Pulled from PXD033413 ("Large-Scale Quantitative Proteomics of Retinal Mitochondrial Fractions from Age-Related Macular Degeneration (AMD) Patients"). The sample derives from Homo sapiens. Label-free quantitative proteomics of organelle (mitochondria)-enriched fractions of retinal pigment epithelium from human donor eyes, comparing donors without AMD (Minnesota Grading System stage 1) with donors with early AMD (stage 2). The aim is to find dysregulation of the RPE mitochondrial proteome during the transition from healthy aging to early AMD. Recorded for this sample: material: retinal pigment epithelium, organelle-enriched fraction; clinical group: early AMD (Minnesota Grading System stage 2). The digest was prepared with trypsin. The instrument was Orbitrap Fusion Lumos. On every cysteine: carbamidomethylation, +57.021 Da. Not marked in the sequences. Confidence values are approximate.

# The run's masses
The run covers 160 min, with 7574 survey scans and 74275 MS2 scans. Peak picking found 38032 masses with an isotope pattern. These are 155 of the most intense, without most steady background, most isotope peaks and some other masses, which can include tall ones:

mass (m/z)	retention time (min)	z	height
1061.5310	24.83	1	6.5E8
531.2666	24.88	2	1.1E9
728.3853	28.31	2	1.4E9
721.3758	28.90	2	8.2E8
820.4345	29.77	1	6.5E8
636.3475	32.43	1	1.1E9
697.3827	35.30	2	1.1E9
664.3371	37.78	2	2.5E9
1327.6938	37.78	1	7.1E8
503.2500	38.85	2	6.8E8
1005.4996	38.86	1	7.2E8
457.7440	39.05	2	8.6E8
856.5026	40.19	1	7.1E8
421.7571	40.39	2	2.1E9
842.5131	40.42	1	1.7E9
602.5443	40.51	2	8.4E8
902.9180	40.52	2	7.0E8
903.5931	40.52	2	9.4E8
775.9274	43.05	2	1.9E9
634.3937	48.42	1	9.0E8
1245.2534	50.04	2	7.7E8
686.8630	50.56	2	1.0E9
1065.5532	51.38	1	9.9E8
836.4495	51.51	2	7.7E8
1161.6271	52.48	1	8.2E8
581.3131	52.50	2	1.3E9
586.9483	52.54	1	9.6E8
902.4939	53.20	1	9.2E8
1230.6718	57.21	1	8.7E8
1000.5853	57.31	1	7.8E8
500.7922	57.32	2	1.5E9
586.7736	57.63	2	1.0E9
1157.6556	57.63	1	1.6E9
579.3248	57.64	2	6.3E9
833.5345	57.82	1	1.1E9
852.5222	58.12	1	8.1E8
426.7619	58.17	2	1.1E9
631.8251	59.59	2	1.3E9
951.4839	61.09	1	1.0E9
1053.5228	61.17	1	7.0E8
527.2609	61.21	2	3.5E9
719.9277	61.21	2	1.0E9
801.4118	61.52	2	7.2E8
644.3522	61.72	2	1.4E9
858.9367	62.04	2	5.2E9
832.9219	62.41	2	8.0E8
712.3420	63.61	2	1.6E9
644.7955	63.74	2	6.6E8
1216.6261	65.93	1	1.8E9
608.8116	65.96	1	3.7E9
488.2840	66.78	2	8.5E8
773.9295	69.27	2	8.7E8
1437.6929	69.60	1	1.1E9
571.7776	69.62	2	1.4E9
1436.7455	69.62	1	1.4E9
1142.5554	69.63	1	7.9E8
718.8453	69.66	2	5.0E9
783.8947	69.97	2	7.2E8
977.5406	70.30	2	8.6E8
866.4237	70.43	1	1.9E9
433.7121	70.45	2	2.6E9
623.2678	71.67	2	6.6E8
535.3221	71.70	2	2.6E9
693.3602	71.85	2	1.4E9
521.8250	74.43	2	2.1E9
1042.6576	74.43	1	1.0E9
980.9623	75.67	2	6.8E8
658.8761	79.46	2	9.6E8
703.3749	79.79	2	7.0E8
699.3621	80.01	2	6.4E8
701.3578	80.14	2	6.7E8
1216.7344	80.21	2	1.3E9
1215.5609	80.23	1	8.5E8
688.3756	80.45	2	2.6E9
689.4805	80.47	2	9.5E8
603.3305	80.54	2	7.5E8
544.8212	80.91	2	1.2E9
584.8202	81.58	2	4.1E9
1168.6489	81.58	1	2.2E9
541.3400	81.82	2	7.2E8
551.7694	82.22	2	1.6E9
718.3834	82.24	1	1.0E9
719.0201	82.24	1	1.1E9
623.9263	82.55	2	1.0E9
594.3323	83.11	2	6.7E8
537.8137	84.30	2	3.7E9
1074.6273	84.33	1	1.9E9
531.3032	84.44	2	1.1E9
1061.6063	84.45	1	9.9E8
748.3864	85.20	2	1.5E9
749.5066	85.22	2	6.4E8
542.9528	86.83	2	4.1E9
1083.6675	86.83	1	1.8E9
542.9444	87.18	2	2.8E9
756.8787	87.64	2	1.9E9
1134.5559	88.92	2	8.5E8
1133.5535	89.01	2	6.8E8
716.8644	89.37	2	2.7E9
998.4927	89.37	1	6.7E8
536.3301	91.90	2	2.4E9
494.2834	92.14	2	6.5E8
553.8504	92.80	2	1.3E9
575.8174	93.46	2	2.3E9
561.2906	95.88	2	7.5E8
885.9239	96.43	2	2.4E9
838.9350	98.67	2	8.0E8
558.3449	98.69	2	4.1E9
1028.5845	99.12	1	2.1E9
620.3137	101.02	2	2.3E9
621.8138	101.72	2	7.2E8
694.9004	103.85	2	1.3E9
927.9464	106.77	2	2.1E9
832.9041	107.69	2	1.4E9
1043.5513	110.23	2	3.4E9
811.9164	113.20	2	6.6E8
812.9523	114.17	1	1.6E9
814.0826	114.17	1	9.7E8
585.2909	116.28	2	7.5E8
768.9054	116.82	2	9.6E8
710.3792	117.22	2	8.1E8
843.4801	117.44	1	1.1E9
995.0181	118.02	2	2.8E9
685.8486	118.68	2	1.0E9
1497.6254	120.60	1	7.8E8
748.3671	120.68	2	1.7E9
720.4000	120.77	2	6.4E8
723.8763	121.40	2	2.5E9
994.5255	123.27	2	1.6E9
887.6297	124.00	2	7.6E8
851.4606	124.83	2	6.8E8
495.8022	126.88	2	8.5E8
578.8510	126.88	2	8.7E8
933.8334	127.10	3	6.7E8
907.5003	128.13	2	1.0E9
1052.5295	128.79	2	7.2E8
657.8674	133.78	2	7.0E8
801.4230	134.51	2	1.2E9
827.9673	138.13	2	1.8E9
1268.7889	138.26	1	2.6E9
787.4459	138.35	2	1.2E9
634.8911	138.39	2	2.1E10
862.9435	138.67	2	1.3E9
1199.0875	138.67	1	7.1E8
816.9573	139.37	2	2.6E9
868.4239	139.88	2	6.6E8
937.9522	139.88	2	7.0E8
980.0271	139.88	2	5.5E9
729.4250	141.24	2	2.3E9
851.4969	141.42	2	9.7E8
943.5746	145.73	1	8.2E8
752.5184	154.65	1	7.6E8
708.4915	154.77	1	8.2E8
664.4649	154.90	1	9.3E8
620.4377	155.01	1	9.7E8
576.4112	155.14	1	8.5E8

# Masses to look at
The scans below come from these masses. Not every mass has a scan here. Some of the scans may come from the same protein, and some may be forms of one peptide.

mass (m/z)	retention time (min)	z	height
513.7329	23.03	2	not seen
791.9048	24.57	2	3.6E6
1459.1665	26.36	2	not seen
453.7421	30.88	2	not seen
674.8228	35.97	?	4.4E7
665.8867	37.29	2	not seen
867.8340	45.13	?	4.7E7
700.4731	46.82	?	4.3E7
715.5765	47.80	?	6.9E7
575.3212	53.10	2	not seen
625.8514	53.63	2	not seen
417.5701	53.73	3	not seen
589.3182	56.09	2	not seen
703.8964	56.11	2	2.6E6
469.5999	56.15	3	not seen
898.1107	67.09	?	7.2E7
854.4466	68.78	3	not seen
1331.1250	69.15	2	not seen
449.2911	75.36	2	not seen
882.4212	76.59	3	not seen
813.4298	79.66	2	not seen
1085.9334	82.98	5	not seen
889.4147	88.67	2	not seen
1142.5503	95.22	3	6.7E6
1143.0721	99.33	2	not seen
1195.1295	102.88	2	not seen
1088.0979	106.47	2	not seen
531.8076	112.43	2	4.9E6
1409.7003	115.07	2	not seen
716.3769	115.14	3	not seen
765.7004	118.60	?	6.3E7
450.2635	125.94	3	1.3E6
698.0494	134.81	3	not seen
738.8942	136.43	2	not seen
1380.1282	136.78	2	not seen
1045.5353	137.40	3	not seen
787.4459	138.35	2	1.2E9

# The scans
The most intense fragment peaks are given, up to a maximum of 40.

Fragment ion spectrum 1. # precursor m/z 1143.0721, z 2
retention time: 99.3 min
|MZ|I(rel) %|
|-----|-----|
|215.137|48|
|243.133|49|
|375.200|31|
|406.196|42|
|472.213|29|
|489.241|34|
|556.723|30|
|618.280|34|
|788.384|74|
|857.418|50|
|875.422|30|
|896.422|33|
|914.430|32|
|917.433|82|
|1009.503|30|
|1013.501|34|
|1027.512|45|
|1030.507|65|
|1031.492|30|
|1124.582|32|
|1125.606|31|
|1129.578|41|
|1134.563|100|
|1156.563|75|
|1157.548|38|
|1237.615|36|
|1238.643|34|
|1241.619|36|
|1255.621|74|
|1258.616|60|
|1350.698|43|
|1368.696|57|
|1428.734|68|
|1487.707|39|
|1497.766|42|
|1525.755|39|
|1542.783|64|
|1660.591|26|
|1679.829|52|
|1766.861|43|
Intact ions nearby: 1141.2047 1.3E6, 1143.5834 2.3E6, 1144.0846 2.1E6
Suggested sequence: ELYLSHNGIEVIEGLENNNK
Match confidence: firm
Other contenders: none found
Protein: Protein phosphatase 1 regulatory subunit 7 (PPP1R7, Q15435)
Identified fragments:
a(2): 215.137
b(2): 243.133
y(3): 375.200
b(3): 406.196
y(4)-NH3: 472.213
y(4): 489.241
y(5): 618.280
y(7): 788.384
b(7): 857.418
y(16)-NH3^2+: 875.422
b(8)-H2O: 896.422
b(8): 914.430
y(8): 917.433
b(9)-H2O: 1009.503
y(9)-NH3: 1013.501
b(9): 1027.512
y(9): 1030.507
y(10): 1129.578
parent-NH3^2+: 1134.563
b(10): 1156.563
b(11)-H2O: 1237.615
y(11)-NH3: 1241.619
b(11): 1255.621
y(11): 1258.616
b(12)-H2O: 1350.698
b(12): 1368.696
y(13): 1428.734
b(13): 1497.766
y(14)-NH3: 1525.755
y(14): 1542.783
y(15): 1679.829
y(16): 1766.861

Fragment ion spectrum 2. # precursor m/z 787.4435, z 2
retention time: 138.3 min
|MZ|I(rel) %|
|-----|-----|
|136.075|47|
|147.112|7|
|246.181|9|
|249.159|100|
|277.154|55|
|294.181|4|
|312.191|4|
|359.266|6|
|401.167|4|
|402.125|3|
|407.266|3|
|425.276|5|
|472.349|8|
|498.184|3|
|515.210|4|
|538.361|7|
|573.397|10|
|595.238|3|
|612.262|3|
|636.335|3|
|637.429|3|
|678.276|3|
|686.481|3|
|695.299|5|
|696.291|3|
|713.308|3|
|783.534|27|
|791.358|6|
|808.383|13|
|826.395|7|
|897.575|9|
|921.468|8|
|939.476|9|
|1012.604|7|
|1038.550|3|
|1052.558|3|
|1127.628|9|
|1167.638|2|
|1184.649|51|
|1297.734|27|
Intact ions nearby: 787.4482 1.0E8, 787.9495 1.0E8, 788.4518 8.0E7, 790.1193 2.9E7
Suggested sequence: IYIGDDNPLTLIVK
Match confidence: firm
Other contenders: none found
Protein: Integrin alpha-V (ITGAV, P06756)
Identified fragments:
Y immonium: 136.075
y(1): 147.112
y(2): 246.181
a(2): 249.159
b(2): 277.154
internal PLT-H2O: 294.181
internal PLT: 312.191
y(3): 359.266
internal IGDD: 401.167
internal GDDN: 402.125
internal PLTL: 425.276
y(4): 472.349
internal PLTLI: 538.361
y(5): 573.397
internal PLTLIV: 637.429
y(6): 686.481
y(7): 783.534
b(7): 791.358
y(8): 897.575
y(9): 1012.604
y(10): 1127.628
y(11): 1184.649
y(12): 1297.734

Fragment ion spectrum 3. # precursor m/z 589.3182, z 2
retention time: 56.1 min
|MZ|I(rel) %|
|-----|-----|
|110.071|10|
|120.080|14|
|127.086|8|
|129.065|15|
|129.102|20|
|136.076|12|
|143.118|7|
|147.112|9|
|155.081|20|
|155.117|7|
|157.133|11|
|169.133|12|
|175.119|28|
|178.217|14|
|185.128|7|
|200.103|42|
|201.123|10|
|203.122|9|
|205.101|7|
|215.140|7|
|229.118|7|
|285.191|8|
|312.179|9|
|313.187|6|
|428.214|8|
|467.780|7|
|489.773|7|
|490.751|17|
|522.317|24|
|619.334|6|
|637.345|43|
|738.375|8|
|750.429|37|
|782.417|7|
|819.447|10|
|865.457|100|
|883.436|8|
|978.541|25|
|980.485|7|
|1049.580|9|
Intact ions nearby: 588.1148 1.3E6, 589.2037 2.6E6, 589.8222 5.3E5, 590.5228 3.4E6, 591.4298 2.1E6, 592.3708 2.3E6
Suggested sequence: GAALDLS[Formyl]PLHR
Match confidence: good
Other contenders: none found
Protein: Receptor for retinol uptake STRA6 (STRA6, Q9BX79)
Identified fragments:
H immonium: 110.071
b(2): 129.065
internal AL-CO: 157.133
y(1): 175.119
internal AL: 185.128
b(3): 200.103
internal LD-CO: 201.123
internal LD: 229.118
a(4): 285.191
y(2): 312.179
b(4): 313.187
b(5): 428.214
y(8)^2+: 489.773
y(4): 522.317
y(5)-H2O: 619.334
y(5): 637.345
y(6): 750.429
y(7): 865.457
y(8): 978.541
y(9): 1049.580

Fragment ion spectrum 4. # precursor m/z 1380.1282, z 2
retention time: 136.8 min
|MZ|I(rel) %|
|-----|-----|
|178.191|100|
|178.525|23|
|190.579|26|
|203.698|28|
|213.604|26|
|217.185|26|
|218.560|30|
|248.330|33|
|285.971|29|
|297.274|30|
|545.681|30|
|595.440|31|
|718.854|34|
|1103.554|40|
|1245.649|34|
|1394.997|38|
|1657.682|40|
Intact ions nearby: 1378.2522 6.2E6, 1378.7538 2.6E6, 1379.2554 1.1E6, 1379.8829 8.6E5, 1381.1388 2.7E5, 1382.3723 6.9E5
Suggested sequence: FCSINSGLHSYMEMPLECILTEK
Match confidence: tentative
Other contenders: none found
Protein: Hepatocyte growth factor receptor (MET, P08581), if the peptide is right
Identified fragments:
b(14): 1657.682

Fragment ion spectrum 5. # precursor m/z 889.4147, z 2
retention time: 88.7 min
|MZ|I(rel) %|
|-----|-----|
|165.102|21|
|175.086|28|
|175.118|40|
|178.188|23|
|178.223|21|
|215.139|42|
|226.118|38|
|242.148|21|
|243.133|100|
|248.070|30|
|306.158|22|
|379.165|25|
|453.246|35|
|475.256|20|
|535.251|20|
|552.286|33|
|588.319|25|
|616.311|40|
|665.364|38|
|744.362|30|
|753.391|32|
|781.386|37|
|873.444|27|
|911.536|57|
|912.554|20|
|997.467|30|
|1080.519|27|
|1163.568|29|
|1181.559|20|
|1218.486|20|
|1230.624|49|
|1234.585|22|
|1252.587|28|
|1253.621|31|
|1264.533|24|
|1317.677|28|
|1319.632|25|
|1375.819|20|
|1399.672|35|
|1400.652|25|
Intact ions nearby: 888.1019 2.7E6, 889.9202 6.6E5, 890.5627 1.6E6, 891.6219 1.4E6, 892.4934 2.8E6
Suggested sequence: IEVSQSHPAMTAFCSL
Match confidence: good
Other contenders: none found
Protein: Receptor for retinol uptake STRA6 (STRA6, Q9BX79)
Identified fragments:
a(2): 215.139
b(2): 243.133
internal HPA: 306.158
y(3): 379.165
a(7): 753.391
b(7): 781.386
y(9): 997.467
b(10): 1080.519
b(11)-H2O: 1163.568
b(11): 1181.559
b(12)-H2O: 1234.585
b(12): 1252.587
b(13): 1399.672

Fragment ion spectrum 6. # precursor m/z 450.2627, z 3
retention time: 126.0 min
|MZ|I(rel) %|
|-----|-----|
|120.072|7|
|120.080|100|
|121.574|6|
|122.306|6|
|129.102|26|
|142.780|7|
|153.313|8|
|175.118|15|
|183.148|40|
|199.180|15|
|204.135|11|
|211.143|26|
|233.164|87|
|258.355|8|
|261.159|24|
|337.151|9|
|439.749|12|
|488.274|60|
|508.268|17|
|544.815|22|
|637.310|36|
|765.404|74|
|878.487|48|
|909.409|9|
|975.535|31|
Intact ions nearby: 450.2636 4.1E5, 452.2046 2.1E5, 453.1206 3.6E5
Suggested sequence: FIIPLKEWFR
Match confidence: firm
Other contenders: none found
Protein: Protein sel-1 homolog 3 (SEL1L3, Q68CR1)
Identified fragments:
F immonium: 120.080
y(1): 175.118
internal IP-CO: 183.148
internal IP: 211.143
a(2): 233.164
b(2): 261.159
y(6)^2+: 439.749
y(7)^2+: 488.274
y(3): 508.268
y(8)^2+: 544.815
y(4): 637.310
y(5): 765.404
y(6): 878.487
y(7): 975.535

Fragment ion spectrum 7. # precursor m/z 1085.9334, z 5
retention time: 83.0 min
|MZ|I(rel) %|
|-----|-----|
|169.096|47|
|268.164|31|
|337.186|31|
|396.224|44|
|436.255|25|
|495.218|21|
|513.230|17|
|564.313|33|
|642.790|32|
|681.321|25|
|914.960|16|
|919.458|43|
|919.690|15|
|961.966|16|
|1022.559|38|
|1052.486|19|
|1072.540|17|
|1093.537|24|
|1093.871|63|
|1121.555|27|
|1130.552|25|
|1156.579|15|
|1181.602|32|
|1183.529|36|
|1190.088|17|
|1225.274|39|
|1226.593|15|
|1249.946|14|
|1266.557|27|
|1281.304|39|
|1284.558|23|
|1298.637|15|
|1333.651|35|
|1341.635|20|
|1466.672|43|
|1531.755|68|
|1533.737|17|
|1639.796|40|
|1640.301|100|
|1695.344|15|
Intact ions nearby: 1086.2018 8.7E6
Suggested sequence: no peptide assigned

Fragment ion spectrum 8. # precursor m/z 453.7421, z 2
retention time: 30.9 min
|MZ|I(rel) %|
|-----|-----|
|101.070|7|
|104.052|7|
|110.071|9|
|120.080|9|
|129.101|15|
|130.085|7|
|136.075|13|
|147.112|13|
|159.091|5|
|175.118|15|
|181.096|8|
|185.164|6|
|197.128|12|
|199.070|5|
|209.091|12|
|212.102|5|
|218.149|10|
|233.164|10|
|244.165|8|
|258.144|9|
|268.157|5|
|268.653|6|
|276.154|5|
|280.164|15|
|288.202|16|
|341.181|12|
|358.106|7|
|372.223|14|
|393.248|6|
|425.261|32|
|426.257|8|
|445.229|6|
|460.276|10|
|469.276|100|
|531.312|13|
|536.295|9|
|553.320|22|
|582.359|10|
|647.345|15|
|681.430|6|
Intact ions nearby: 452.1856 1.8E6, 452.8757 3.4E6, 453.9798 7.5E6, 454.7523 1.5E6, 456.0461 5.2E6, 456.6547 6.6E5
Suggested sequence: [Gln->pyro-Glu]-QEIQHLR
Match confidence: good
Other contenders: [Gln->pyro-Glu]-QELQHIR, speculative
The I/L forms fit the peaks equally well.
Protein: Sarcolemmal membrane-associated protein (SLMAP, Q14BN4) (or a close relative)
Identified fragments, assuming the first:
Q immonium: 101.070
H immonium: 110.071
y(1): 175.118
y(4)-NH3^2+: 268.653
y(2): 288.202
y(3): 425.261
parent-NH3^2+: 445.229
y(4)-NH3: 536.295
y(4): 553.320

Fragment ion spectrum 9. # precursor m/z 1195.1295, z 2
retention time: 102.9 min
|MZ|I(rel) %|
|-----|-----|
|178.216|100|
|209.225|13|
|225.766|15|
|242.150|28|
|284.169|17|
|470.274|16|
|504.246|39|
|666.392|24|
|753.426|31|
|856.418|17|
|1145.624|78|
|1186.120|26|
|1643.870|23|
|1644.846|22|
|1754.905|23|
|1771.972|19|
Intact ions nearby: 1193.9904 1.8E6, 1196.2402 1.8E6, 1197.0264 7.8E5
Suggested sequence: FDLQIQSSNLFDKVSPVVSHK at M+1
Match confidence: good
Other contenders: none found
Protein: Integrin alpha-V (ITGAV, P06756)
Identified fragments:
internal LQ: 242.150
y(2): 284.169
y(4): 470.274
b(4): 504.246
y(6): 666.392
y(7): 753.426
parent-NH3^2+: 1186.120
y(15): 1643.870
y(16)-NH3: 1754.905

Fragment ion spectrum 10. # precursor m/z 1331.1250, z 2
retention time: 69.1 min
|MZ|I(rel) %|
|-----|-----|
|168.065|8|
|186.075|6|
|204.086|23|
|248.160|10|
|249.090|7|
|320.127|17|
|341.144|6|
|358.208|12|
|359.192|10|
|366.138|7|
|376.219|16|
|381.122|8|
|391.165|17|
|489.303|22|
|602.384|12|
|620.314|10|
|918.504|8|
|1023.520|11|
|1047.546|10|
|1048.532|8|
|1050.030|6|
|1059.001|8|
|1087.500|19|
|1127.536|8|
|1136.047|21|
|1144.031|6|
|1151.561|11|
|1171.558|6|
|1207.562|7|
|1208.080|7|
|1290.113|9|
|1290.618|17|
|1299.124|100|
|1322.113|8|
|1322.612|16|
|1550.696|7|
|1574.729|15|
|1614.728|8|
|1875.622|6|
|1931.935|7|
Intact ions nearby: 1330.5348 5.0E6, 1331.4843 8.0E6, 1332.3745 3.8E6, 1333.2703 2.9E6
Suggested sequence: TM[Oxidation]AAPQDSLRPGEEDEGMQLLQTK
Match confidence: good
Other contenders: none found
Protein: Receptor for retinol uptake STRA6 (STRA6, Q9BX79)
Identified fragments:
y(2): 248.160
b(2): 249.090
b(3): 320.127
internal PQD: 341.144
y(3)-H2O: 358.208
y(3)-NH3: 359.192
y(3): 376.219
b(4): 391.165
y(4): 489.303
y(5): 602.384
y(8): 918.504
b(10)-CH4SO: 1023.520
y(9): 1047.546
y(20)-NH3^2+: 1127.536
y(20)^2+: 1136.047
y(21)^2+: 1171.558
b(22)^2+: 1207.562
parent-CH4SO^2+: 1299.124
parent-H2O^2+: 1322.113
parent-NH3^2+: 1322.612
b(15)-CH4SO: 1550.696
y(14): 1574.729

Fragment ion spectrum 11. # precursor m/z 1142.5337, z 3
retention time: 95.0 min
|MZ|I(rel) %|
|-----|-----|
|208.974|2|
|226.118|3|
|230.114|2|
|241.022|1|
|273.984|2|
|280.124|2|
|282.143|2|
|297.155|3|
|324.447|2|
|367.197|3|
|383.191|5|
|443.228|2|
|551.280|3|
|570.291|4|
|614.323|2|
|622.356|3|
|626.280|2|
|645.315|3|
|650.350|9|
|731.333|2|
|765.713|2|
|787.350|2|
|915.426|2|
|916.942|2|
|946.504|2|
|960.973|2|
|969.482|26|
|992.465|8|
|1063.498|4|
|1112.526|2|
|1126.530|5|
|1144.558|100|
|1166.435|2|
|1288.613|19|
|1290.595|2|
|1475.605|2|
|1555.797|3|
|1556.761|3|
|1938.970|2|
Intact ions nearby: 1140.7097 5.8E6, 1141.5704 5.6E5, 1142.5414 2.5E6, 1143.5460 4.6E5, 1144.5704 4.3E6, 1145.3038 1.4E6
Suggested sequence: no confident match

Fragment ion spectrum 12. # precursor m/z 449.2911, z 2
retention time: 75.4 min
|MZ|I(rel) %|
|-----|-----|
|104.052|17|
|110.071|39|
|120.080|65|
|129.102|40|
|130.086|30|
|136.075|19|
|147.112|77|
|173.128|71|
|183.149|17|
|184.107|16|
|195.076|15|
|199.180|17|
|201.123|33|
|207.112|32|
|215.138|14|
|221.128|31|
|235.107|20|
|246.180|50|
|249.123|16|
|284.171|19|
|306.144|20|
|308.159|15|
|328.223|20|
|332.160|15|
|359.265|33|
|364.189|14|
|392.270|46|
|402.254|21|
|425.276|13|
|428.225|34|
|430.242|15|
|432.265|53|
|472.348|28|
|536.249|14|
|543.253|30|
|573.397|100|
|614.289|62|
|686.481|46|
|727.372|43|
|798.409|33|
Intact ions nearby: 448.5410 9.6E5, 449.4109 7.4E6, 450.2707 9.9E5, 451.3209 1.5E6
Against scan 2, this peptide measures about 676.30 Da lighter. Recurring here: scan 2's y(1), y(2), y(3), y(4), y(5) and y(6).
Suggested sequence: NPLTLIVK
Match confidence: firm
Other contenders: none found
Protein: Integrin alpha-V (ITGAV, P06756)
Identified fragments:
y(1)-H2O: 129.102
y(1)-NH3: 130.086
y(1): 147.112
a(2): 184.107
b(2)-NH3: 195.076
y(2): 246.180
b(3)-NH3: 308.159
internal LTL: 328.223
y(3): 359.265
y(7)^2+: 392.270
internal PLTL: 425.276
y(4): 472.348
y(5): 573.397
y(6): 686.481

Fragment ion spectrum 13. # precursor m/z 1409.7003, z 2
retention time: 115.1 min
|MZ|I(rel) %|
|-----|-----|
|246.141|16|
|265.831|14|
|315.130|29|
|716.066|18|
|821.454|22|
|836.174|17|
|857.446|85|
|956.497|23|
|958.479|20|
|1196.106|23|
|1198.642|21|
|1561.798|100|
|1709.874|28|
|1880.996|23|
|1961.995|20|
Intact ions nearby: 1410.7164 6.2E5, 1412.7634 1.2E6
Suggested sequence: AQDLPADVQTAFPHELEVPALSEGQR
Match confidence: tentative
Other contenders: none found
Protein: Peroxisomal ATPase PEX6 (PEX6, Q13608), if the peptide is right
Identified fragments:
b(3): 315.130
y(8): 857.446
y(22)^2+: 1196.106
y(11): 1198.642
y(14): 1561.798

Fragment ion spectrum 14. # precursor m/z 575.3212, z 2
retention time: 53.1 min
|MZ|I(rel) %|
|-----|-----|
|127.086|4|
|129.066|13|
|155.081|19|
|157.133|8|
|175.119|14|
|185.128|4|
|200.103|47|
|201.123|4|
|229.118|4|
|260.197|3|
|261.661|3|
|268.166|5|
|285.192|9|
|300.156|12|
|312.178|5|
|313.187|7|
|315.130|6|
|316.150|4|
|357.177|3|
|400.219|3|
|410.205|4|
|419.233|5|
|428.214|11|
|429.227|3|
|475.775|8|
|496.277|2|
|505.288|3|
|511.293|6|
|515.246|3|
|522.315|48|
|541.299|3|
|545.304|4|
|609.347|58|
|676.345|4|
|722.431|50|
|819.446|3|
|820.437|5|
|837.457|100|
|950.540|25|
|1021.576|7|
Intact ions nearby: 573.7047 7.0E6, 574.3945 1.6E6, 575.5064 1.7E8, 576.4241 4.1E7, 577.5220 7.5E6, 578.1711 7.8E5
Compared with scan 3, this peptide measures about 27.99 Da lighter. The peaks in common include that scan's b(2), b(3), b(4), b(5), y(1), y(2) and y(4). Moved by the same mass, divided by the ion's charge: that scan's y(5) to 609.347, y(6) to 722.431, y(7) to 837.457, y(8) to 950.540, y(8)^2+ to 475.775.
Suggested sequence: GAALDLSPLHR
Match confidence: firm
Other contenders: none found
Protein: Receptor for retinol uptake STRA6 (STRA6, Q9BX79)
Identified fragments:
b(2): 129.066
internal AL-CO: 157.133
y(1): 175.119
internal AL: 185.128
b(3): 200.103
internal LS: 201.123
internal LD: 229.118
a(4): 285.192
internal ALD: 300.156
y(2): 312.178
b(4): 313.187
internal DLS: 316.150
a(5): 400.219
b(5)-H2O: 410.205
y(7)^2+: 419.233
b(5): 428.214
y(8)^2+: 475.775
y(4)-NH3: 505.288
y(9)^2+: 511.293
y(4): 522.315
b(6): 541.299
y(5): 609.347
y(6): 722.431
y(7)-H2O: 819.446
y(7)-NH3: 820.437
y(7): 837.457
y(8): 950.540
y(9): 1021.576

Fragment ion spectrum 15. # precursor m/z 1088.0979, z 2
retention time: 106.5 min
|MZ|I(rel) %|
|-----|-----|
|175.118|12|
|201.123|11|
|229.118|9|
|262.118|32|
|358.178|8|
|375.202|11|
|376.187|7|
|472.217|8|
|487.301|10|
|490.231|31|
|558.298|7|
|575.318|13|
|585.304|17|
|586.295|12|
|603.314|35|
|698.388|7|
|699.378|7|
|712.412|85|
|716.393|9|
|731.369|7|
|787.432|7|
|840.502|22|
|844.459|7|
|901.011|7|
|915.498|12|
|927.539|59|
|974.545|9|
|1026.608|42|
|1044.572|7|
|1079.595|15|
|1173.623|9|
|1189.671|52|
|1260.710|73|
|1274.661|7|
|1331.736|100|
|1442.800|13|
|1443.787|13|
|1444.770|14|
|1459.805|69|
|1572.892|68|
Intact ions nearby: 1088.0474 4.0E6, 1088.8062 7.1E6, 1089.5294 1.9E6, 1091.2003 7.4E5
Suggested sequence: EVFNILQAAYVSKPGAQLAR
Match confidence: firm
Other contenders: none found
Protein: Hepatocyte growth factor receptor (MET, P08581)
Identified fragments:
y(1): 175.118
a(2): 201.123
b(2): 229.118
internal FN: 262.118
b(3)-H2O: 358.178
internal FNI: 375.202
b(3): 376.187
b(4)-H2O: 472.217
y(4): 487.301
b(4): 490.231
a(5): 575.318
b(5)-H2O: 585.304
b(5)-NH3: 586.295
b(5): 603.314
b(6)-H2O: 698.388
b(6)-NH3: 699.378
y(7): 712.412
b(6): 716.393
y(8): 840.502
b(7): 844.459
b(8): 915.498
y(9): 927.539
y(10): 1026.608
parent-NH3^2+: 1079.595
y(11): 1189.671
y(12): 1260.710
y(13): 1331.736
y(14): 1459.805
y(15): 1572.892

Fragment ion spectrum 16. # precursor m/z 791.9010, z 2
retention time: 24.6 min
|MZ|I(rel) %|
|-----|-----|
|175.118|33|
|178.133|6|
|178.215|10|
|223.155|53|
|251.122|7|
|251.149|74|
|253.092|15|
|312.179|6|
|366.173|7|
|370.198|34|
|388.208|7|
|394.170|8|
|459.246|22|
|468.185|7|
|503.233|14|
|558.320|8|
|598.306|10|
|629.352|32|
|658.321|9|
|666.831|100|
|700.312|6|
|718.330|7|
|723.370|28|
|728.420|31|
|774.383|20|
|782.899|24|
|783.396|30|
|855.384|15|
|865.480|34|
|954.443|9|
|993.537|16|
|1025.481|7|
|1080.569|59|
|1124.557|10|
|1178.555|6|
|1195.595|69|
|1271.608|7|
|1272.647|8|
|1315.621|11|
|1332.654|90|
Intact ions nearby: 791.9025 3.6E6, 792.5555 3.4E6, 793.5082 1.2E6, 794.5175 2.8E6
Suggested sequence: HLHDSQHVAVFHR
Match confidence: firm
Other contenders: none found
Protein: Palmitoyl thioesterase CPT1C (CPT1C, Q8TCG5)
Identified fragments:
y(1): 175.118
a(2): 223.155
b(2): 251.149
internal HD: 253.092
y(2): 312.179
b(3)-H2O: 370.198
b(3): 388.208
y(3): 459.246
internal HDSQ: 468.185
b(4): 503.233
y(4): 558.320
y(10)^2+: 598.306
y(5): 629.352
y(11)-NH3^2+: 658.321
y(11)^2+: 666.831
b(6)-H2O: 700.312
b(6): 718.330
y(12)^2+: 723.370
y(6): 728.420
parent-H2O^2+: 782.899
parent-NH3^2+: 783.396
b(7): 855.384
y(7): 865.480
b(8): 954.443
y(8): 993.537
b(9): 1025.481
y(9): 1080.569
b(10): 1124.557
y(10)-NH3: 1178.555
y(10): 1195.595
b(11): 1271.608
y(11)-NH3: 1315.621
y(11): 1332.654

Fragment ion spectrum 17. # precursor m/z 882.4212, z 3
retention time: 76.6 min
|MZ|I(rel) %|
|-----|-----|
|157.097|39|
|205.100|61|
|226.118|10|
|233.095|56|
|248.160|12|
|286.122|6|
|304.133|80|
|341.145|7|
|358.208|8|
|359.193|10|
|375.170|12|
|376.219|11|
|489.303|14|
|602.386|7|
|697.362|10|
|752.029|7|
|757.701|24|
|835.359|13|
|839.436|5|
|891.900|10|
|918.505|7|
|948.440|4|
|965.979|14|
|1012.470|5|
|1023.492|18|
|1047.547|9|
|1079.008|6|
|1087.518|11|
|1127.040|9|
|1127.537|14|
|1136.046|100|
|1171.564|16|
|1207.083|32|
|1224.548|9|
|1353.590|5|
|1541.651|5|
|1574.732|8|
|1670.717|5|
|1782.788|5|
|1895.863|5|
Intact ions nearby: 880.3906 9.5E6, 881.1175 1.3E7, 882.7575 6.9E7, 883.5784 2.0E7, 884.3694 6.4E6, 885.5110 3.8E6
Compared with scan 10, this peptide measures about 15.99 Da lighter. Shared peaks include that scan's y(3), y(4), y(5), y(8), y(9), y(14), y(20)^2+ and y(21)^2+. Moved by the same mass: scan 10's b(2) to 233.095, b(3) to 304.133, b(4) to 375.170.
Suggested sequence: TMAAPQDSLRPGEEDEGMQLLQTK
Match confidence: firm
Other contenders: none found
Protein: Receptor for retinol uptake STRA6 (STRA6, Q9BX79)
Identified fragments:
a(2): 205.100
internal PQ: 226.118
b(2): 233.095
y(2): 248.160
b(3)-H2O: 286.122
b(3): 304.133
internal PQD: 341.145
y(3)-H2O: 358.208
y(3)-NH3: 359.193
b(4): 375.170
y(3): 376.219
y(4): 489.303
y(5): 602.386
internal PQDSLR: 697.362
y(8): 918.505
y(17)^2+: 965.979
y(18)^2+: 1023.492
y(9): 1047.547
y(19)-NH3^2+: 1079.008
y(19)^2+: 1087.518
y(20)-H2O^2+: 1127.040
y(20)-NH3^2+: 1127.537
y(20)^2+: 1136.046
y(21)^2+: 1171.564
y(22)^2+: 1207.083
y(14): 1574.732

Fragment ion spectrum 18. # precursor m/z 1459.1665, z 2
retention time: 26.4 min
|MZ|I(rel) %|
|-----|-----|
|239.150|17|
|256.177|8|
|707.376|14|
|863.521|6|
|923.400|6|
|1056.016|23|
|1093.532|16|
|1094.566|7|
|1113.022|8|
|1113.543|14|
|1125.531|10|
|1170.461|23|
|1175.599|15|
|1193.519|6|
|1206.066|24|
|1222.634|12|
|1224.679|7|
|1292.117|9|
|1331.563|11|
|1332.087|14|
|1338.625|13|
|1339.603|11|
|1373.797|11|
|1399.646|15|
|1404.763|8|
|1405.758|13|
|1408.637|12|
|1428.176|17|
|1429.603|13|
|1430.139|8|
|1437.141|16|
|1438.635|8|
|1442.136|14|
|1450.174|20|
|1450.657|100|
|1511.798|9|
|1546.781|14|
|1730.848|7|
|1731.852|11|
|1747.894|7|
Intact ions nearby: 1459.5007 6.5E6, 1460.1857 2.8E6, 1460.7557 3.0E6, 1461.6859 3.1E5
Suggested sequence: VRPPQEEQEREQLQPHENGEGNSET
Match confidence: good
Other contenders: none found
Protein: Integrin alpha-V (ITGAV, P06756)
Identified fragments:
b(2)-NH3: 239.150
b(2): 256.177
b(6): 707.376
b(17)^2+: 1056.016
b(9): 1093.532
b(18)^2+: 1113.022
y(11): 1170.461
b(20)^2+: 1206.066
y(23)^2+: 1331.563
b(24)^2+: 1399.646
parent-H2O^2+: 1450.174
parent-NH3^2+: 1450.657
b(14)-NH3: 1730.848
b(14)-NH3 isotope: 1731.852
b(14): 1747.894

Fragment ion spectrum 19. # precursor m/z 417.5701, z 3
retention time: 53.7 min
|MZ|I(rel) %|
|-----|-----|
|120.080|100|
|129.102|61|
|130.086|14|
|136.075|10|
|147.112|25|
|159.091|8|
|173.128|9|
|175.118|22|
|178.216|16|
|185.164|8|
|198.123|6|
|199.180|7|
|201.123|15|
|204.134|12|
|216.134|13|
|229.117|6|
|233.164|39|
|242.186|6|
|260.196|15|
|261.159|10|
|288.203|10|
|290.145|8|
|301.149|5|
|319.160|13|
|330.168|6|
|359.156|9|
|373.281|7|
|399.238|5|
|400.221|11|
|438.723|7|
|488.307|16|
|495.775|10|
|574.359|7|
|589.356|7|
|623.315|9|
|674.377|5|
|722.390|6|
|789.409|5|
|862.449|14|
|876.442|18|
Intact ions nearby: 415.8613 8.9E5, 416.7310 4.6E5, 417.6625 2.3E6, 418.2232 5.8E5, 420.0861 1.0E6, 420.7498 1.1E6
Suggested sequence: FLKGDTTDLLK
Match confidence: firm
Other contenders: none found
Protein: Centromere/kinetochore protein zw10 homolog (ZW10, O43264)
Identified fragments:
F immonium: 120.080
y(1)-H2O: 129.102
y(1)-NH3: 130.086
y(1): 147.112
internal DL-CO: 201.123
internal DL: 229.117
a(2): 233.164
y(2)-H2O: 242.186
y(2): 260.196
b(2): 261.159
internal KGD: 301.149
internal TDL: 330.168
y(3): 373.281
y(4): 488.307
y(9)^2+: 495.775
y(5): 589.356
y(8): 862.449

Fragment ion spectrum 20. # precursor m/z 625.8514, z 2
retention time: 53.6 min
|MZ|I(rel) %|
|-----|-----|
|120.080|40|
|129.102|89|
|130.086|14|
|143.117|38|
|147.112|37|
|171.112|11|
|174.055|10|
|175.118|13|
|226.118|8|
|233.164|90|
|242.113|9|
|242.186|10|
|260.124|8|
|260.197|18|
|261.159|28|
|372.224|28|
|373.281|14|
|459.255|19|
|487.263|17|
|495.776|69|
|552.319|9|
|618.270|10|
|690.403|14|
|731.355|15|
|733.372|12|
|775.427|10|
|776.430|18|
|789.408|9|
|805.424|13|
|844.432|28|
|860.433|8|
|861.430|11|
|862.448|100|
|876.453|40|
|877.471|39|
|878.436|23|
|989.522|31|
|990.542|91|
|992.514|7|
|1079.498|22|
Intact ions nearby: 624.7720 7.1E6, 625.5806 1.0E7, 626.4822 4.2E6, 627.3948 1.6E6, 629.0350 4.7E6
Same neutral mass as scan 19, at another charge and at about the same time. The peaks in common include scan 19's b(2), y(1), y(2), y(3), y(8) and y(9)^2+.
Suggested sequence: FLKGDTTDLLK
Match confidence: firm
Other contenders: none found
Protein: Centromere/kinetochore protein zw10 homolog (ZW10, O43264)
Identified fragments:
F immonium: 120.080
y(1)-H2O: 129.102
y(1)-NH3: 130.086
y(1): 147.112
a(2): 233.164
y(2)-H2O: 242.186
y(2): 260.197
b(2): 261.159
b(3)-NH3: 372.224
y(3): 373.281
y(9)-NH3^2+: 487.263
y(9)^2+: 495.776
y(10)^2+: 552.319
y(6): 690.403
y(7): 805.424
y(8)-H2O: 844.432
y(8): 862.448
b(8): 878.436
y(9): 990.542

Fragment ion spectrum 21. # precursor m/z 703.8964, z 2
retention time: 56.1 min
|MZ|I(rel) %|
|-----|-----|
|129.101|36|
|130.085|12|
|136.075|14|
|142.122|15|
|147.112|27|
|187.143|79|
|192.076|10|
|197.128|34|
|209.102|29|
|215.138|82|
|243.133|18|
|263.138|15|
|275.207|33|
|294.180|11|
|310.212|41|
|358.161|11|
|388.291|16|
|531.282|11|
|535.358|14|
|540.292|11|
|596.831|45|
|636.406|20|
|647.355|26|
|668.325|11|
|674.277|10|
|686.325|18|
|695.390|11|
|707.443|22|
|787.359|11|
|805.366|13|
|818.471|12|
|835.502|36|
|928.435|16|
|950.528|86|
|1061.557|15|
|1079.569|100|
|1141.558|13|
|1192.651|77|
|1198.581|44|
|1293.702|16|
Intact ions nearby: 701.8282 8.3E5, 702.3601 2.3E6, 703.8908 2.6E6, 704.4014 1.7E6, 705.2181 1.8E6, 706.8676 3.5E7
Suggested sequence: LTLEDQATFIKK
Match confidence: firm
Other contenders: none found
Protein: Dystroglycan 1 (DAG1, Q14118)
Identified fragments:
y(1)-H2O: 129.101
y(1)-NH3: 130.085
y(1): 147.112
a(2): 187.143
b(2)-H2O: 197.128
b(2): 215.138
internal LE: 243.133
y(2): 275.207
b(3)-H2O: 310.212
internal LED: 358.161
y(3): 388.291
y(9)-H2O^2+: 531.282
y(4): 535.358
y(9)^2+: 540.292
y(10)^2+: 596.831
y(5): 636.406
y(11)^2+: 647.355
y(6): 707.443
y(7)-NH3: 818.471
y(7): 835.502
y(8): 950.528
y(9)-H2O: 1061.557
y(9): 1079.569
y(10): 1192.651
y(11): 1293.702

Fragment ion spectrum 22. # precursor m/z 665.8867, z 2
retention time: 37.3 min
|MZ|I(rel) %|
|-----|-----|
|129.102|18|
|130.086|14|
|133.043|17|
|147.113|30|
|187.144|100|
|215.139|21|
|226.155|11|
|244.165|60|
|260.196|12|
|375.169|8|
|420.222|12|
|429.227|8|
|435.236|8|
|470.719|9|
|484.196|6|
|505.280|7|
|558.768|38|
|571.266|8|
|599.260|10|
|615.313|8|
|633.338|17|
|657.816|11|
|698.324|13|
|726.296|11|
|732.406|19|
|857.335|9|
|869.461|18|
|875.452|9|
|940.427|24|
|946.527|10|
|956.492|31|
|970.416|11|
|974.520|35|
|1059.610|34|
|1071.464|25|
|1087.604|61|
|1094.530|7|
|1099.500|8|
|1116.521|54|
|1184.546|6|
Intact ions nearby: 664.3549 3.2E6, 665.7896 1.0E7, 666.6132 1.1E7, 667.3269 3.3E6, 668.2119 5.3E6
Suggested sequence: RQTSLTTSVIPK
Match confidence: good
Other contenders: none found
Protein: Protein sel-1 homolog 3 (SEL1L3, Q68CR1)
Identified fragments:
y(1)-H2O: 129.102
y(1)-NH3: 130.086
y(1): 147.113
y(2)-H2O: 226.155
y(2): 244.165
b(8)-H2O^2+: 429.227
b(8): 875.452
a(9): 946.527
b(9): 974.520
a(10): 1059.610
b(10): 1087.604

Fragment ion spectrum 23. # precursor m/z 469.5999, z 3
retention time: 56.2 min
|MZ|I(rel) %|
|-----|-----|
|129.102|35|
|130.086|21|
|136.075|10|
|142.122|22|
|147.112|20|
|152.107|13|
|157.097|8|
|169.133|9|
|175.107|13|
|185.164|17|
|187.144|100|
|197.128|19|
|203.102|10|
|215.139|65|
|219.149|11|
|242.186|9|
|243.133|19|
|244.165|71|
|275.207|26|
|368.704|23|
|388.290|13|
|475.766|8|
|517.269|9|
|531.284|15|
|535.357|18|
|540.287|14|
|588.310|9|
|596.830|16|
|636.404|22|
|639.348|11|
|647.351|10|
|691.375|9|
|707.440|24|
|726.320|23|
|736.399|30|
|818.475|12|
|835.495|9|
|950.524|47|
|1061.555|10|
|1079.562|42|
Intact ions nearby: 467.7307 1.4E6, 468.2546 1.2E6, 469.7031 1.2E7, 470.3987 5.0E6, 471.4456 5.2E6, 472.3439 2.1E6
The same neutral mass as scan 21, at another charge and at about the same time. Recurring here: scan 21's y(5), y(6), y(7), y(8), y(9), y(9)^2+, y(10)^2+ and y(11)^2+.
Suggested sequence: LTLEDQATFIKK
Match confidence: firm
Other contenders: none found
Protein: Dystroglycan 1 (DAG1, Q14118)
Identified fragments:
y(1)-H2O: 129.102
y(1)-NH3: 130.086
y(1): 147.112
a(2): 187.144
b(2)-H2O: 197.128
b(2): 215.139
internal IK: 242.186
internal LE: 243.133
y(2): 275.207
y(3): 388.290
y(8)^2+: 475.766
y(9)-H2O^2+: 531.284
y(4): 535.357
y(9)^2+: 540.287
y(10)-NH3^2+: 588.310
y(10)^2+: 596.830
y(5): 636.404
y(11)^2+: 647.351
y(6): 707.440
y(7)-NH3: 818.475
y(7): 835.495
y(8): 950.524
y(9)-H2O: 1061.555
y(9): 1079.562

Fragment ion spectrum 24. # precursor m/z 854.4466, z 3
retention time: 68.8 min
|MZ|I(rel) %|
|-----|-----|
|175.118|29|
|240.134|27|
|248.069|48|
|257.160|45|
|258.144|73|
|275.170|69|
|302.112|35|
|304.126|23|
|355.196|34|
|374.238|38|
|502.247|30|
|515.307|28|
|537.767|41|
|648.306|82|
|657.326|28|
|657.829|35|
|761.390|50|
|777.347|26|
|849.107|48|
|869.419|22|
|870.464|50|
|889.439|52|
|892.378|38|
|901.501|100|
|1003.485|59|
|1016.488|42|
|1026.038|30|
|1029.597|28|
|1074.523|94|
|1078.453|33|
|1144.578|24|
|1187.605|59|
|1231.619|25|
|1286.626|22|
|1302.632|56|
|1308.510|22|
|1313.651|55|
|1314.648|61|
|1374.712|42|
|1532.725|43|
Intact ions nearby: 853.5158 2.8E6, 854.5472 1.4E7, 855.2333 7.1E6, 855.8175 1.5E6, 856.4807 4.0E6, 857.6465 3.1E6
Suggested sequence: [Gln->pyro-Glu]-QASIQHIQNAIDTEKSQQALVQK
Match confidence: firm
Other contenders: none found
Protein: ATP synthase peripheral stalk subunit b, mitochondrial (ATP5PB, P24539)
Identified fragments:
y(2)-H2O: 257.160
y(2)-NH3: 258.144
y(2): 275.170
y(3): 374.238
b(9)^2+: 502.247
y(9)^2+: 515.307
b(10)^2+: 537.767
b(6): 648.306
b(7): 761.390
b(8): 889.439
y(8): 901.501
b(9): 1003.485
y(18)^2+: 1026.038
y(9): 1029.597
b(10): 1074.523
b(11): 1187.605
b(12): 1302.632
y(12): 1374.712
b(14): 1532.725

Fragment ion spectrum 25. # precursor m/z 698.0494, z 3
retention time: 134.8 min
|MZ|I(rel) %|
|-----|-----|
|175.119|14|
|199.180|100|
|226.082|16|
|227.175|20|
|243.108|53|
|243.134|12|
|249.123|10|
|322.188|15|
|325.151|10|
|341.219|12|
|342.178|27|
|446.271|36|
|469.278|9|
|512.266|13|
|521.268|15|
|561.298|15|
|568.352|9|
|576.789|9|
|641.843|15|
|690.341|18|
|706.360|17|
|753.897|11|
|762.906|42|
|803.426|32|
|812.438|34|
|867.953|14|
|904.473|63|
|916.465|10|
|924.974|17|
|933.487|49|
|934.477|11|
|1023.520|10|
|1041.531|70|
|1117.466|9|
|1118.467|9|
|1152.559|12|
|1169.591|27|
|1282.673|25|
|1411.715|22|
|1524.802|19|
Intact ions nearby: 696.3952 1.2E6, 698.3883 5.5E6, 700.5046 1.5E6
Suggested sequence: LINQVLELQHTLEDLSAR
Match confidence: firm
Other contenders: none found
Protein: Short coiled-coil protein (SCOC, Q9UIL1)
Identified fragments:
y(1): 175.119
a(2): 199.180
b(2): 227.175
internal NQ: 243.108
internal LE: 243.134
b(3): 341.219
internal NQV: 342.178
y(4): 446.271
b(4): 469.278
y(9)-H2O^2+: 512.266
y(9)^2+: 521.268
y(5): 561.298
y(10)-NH3^2+: 576.789
y(11)^2+: 641.843
y(6): 690.341
y(12)^2+: 706.360
y(13)-H2O^2+: 753.897
y(13)^2+: 762.906
y(7): 803.426
y(14)^2+: 812.438
y(15)-NH3^2+: 867.953
y(8): 904.473
y(16)-NH3^2+: 924.974
y(16)^2+: 933.487
y(9)-H2O: 1023.520
y(9): 1041.531
y(10)-NH3: 1152.559
y(10): 1169.591
y(11): 1282.673
y(12): 1411.715
y(13): 1524.802

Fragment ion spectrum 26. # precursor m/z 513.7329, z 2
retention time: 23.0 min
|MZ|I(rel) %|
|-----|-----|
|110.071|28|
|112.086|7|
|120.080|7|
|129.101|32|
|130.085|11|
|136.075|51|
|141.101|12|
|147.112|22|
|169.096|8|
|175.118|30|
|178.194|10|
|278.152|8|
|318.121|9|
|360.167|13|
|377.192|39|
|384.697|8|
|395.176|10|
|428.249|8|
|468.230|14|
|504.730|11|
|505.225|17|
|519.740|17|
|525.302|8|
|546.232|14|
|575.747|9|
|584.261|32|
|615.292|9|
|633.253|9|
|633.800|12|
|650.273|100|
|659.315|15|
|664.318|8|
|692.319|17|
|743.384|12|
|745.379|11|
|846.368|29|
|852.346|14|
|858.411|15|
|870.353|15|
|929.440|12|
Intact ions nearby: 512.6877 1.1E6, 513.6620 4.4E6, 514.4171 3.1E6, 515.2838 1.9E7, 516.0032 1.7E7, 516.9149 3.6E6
Suggested sequence: YGRPSMCR
Match confidence: good
Other contenders: none found
Protein: Protein sel-1 homolog 3 (SEL1L3, Q68CR1)
Identified fragments:
R-NH3 immonium: 112.086
Y immonium: 136.075
y(1): 175.118
y(2)-NH3: 318.121
b(3)-NH3: 360.167
b(3): 377.192
y(6)-NH3^2+: 395.176
parent-H2O^2+: 504.730
y(5)-NH3: 633.253
y(5): 650.273
a(6): 664.318
b(6): 692.319
y(7)-NH3: 846.368
b(7): 852.346

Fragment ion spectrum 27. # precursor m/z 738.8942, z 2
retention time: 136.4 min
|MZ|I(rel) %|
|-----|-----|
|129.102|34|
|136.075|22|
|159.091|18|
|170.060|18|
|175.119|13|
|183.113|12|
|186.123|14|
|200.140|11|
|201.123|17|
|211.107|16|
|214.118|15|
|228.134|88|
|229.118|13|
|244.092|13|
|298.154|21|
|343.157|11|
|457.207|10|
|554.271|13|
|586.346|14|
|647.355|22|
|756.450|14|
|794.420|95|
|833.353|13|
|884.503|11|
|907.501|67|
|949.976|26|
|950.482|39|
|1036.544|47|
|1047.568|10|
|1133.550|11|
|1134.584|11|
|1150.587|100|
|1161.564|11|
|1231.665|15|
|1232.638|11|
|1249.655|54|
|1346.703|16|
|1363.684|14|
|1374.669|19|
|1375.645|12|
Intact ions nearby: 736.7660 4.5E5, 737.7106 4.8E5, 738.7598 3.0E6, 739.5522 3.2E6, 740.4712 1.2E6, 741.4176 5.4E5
Suggested sequence: INVNEIFYD[Dehydrated]LVR
Match confidence: good
Other contenders: none found
Protein: Ras-related protein Rap-1b (RAP1B, P61224) (or a close relative)
Identified fragments:
Y immonium: 136.075
y(1): 175.119
internal NV-CO: 186.123
a(2): 200.140
b(2)-NH3: 211.107
internal NV: 214.118
b(2): 228.134
internal NE: 244.092
internal NVNE: 457.207
y(5): 647.355
y(6): 794.420
y(7): 907.501
y(8): 1036.544
y(9): 1150.587
y(10)-NH3: 1232.638
y(10): 1249.655

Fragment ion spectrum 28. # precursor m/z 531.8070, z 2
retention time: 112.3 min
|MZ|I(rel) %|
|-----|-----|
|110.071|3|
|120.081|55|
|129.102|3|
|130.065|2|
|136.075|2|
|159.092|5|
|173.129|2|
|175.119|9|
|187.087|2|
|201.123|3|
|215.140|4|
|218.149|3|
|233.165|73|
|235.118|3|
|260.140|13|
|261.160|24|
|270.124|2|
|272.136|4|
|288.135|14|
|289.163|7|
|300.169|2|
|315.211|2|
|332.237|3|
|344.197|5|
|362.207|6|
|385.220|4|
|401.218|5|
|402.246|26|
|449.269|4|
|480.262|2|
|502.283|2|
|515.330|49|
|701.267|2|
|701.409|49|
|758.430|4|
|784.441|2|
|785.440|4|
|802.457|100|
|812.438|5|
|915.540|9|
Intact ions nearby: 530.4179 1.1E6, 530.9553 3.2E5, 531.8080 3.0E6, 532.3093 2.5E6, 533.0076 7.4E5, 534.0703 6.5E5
Suggested sequence: FLTWILNR
Match confidence: firm
Other contenders: none found
Protein: Asparagine--tRNA ligase, cytoplasmic (NARS1, O43776)
Identified fragments:
F immonium: 120.081
W immonium: 159.092
y(1): 175.119
internal LT: 215.140
a(2): 233.165
internal TW-CO: 260.140
b(2): 261.160
internal TW-H2O: 270.124
y(2)-NH3: 272.136
internal TW: 288.135
y(2): 289.163
internal WI: 300.169
b(3)-H2O: 344.197
b(3): 362.207
y(3)-NH3: 385.220
internal LTW: 401.218
y(3): 402.246
y(7)-H2O^2+: 449.269
y(4): 515.330
y(5): 701.409
y(6)-H2O: 784.441
y(6): 802.457
y(7): 915.540

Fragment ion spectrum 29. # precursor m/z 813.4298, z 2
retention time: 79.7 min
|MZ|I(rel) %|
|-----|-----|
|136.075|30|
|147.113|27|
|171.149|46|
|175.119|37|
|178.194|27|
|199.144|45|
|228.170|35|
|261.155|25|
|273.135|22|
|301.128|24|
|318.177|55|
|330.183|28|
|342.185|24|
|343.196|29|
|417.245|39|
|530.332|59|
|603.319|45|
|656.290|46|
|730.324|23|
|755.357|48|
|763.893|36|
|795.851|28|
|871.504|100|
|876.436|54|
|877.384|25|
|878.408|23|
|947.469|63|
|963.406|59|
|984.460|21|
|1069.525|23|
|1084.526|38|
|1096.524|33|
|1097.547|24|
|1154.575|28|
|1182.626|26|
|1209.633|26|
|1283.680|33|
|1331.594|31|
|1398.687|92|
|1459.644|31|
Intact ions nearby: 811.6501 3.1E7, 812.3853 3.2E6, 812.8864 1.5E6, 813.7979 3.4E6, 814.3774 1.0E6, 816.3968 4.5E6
Suggested sequence: VKDTD[Dehydrated]DVPMILVGNK
Match confidence: tentative
Other contenders: VKDTDD[Dehydrated]VPMILVGNK, tentative
The site of the modification is ambiguous.
Protein: Ras-related protein Rap-1b (RAP1B, P61224) (or a close relative)
Identified fragments, assuming the first:
y(1): 147.113
b(2): 228.170
y(2): 261.155
y(3): 318.177
internal PMI: 342.185
b(3): 343.196
y(4): 417.245
y(5): 530.332
b(6): 656.290
b(7): 755.357
y(14)^2+: 763.893
y(8): 871.504
b(10): 1096.524
y(11): 1182.626
b(11): 1209.633
y(12): 1283.680
y(13): 1398.687

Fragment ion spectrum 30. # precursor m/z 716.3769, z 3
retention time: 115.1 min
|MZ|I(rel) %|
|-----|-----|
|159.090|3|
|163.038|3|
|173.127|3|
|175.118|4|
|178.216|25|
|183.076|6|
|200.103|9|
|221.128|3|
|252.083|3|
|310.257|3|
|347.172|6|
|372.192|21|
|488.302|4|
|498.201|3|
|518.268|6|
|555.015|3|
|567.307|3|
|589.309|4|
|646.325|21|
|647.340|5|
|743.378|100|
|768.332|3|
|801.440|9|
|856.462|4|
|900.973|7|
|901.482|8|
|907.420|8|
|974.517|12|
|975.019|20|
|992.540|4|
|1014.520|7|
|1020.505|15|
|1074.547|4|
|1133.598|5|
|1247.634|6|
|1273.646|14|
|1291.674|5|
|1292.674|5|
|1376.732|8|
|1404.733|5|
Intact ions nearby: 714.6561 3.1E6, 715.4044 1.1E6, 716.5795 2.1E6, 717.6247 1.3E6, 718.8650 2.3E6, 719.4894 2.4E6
Suggested sequence: AEMGIQLIVQDKESVFSPR
Match confidence: tentative
Other contenders: none found
Protein: Lysosome-associated membrane glycoprotein 3 (LAMP3, Q9UQV4), if the peptide is right
Identified fragments:
y(1): 175.118
b(2)-H2O: 183.076
y(11)^2+: 646.325
b(7): 743.378
b(8): 856.462
y(11)-H2O: 1273.646
y(11): 1291.674
y(11) isotope: 1292.674
y(12): 1404.733

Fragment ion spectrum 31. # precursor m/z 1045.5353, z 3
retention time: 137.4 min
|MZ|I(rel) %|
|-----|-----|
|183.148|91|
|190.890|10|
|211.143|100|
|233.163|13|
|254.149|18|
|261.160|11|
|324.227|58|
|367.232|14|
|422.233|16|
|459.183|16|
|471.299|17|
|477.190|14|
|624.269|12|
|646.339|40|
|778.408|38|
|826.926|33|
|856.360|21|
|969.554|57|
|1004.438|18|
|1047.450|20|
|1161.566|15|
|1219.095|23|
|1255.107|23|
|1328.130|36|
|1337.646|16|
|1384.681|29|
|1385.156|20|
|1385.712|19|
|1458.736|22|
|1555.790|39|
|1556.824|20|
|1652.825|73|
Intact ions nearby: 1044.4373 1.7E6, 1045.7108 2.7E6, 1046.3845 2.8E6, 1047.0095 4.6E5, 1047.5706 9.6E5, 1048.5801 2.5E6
Suggested sequence: GVPIIFADELDD[Dehydrated]SKPPPSSSMPLILQEEK
Match confidence: speculative
Other contenders: GVPIIFADELD[Dehydrated]DSKPPPSSSMPLILQEEK, speculative
The site of the modification is ambiguous.
Protein: Dystroglycan 1 (DAG1, Q14118), if the peptide is right
Identified fragments, assuming the first:
internal PI-CO: 183.148
internal PI: 211.143
internal IF-CO: 233.163
b(3): 254.149
internal IF: 261.160
internal PII: 324.227
b(4): 367.232
y(5): 646.339
y(14)^2+: 778.408
y(15)^2+: 826.926
y(8): 969.554
y(21)^2+: 1161.566
y(22)^2+: 1219.095
y(24)^2+: 1328.130
y(25)^2+: 1384.681
y(13): 1458.736
y(14): 1555.790
y(15): 1652.825

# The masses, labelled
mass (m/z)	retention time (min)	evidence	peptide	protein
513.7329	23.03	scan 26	YGRPSMCR	SEL1L3
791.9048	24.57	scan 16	HLHDSQHVAVFHR	CPT1C
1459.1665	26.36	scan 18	VRPPQEEQEREQLQPHENGEGNSET	ITGAV
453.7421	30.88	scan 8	[Gln->pyro-Glu]-QEIQHLR	SLMAP (or a close relative)
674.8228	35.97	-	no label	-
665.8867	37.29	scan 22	RQTSLTTSVIPK	SEL1L3
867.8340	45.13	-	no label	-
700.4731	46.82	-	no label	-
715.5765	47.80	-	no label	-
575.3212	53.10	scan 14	GAALDLSPLHR	STRA6
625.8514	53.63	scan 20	FLKGDTTDLLK	ZW10
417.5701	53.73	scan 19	FLKGDTTDLLK	ZW10
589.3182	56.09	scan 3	GAALDLS[Formyl]PLHR	STRA6
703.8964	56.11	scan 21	LTLEDQATFIKK	DAG1
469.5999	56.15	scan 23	LTLEDQATFIKK	DAG1
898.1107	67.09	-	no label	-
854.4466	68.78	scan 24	[Gln->pyro-Glu]-QASIQHIQNAIDTEKSQQALVQK	ATP5PB
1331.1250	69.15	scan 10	TM[Oxidation]AAPQDSLRPGEEDEGMQLLQTK	STRA6
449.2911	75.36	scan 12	NPLTLIVK	ITGAV
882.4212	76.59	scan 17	TMAAPQDSLRPGEEDEGMQLLQTK	STRA6
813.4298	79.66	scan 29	VKDTD[Dehydrated]DVPMILVGNK (site uncertain)	RAP1B (or a close relative)
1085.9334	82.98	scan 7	no label	-
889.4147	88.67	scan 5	IEVSQSHPAMTAFCSL	STRA6
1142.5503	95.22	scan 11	no label	-
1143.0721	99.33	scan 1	ELYLSHNGIEVIEGLENNNK	PPP1R7
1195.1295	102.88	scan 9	FDLQIQSSNLFDKVSPVVSHK at M+1	ITGAV
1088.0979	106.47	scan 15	EVFNILQAAYVSKPGAQLAR	MET
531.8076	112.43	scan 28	FLTWILNR	NARS1
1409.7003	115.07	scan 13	AQDLPADVQTAFPHELEVPALSEGQR (uncertain)	PEX6, if the peptide is right
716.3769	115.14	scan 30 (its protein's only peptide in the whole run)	AEMGIQLIVQDKESVFSPR (uncertain)	LAMP3, if the peptide is right (rests on one peptide)
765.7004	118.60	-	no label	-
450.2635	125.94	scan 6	FIIPLKEWFR	SEL1L3
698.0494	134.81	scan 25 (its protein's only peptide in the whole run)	LINQVLELQHTLEDLSAR	SCOC (rests on one peptide)
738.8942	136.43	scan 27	INVNEIFYD[Dehydrated]LVR	RAP1B (or a close relative)
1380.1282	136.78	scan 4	FCSINSGLHSYMEMPLECILTEK (uncertain)	MET, if the peptide is right
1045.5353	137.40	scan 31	GVPIIFADELDD[Dehydrated]SKPPPSSSMPLILQEEK (only a guess)	DAG1, if the peptide is right
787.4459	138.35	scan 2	IYIGDDNPLTLIVK	ITGAV

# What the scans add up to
- Scans 2, 9, 12 and 18: 4 peptides of Integrin alpha-V (ITGAV, P06756). These scans cover residues 647-660, 743-763 and 1024-1048 of its 1048 residues.
- Scans 3, 5, 10, 14 and 17: 3 peptides of Receptor for retinol uptake STRA6 (STRA6, Q9BX79). These scans cover residues 398-408, 572-587 and 598-621 of its 667 residues.
- Scans 6, 22 and 26: 3 peptides of Protein sel-1 homolog 3 (SEL1L3, Q68CR1). These scans cover residues 62-73, 348-357 and 488-495 of its 1132 residues.
- Scans 27 and 29: 2 peptides of Ras-related protein Rap-1b (RAP1B, P61224). These scans cover residues 103-117 and 152-163 of its 184 residues. Each could also come from a close relative.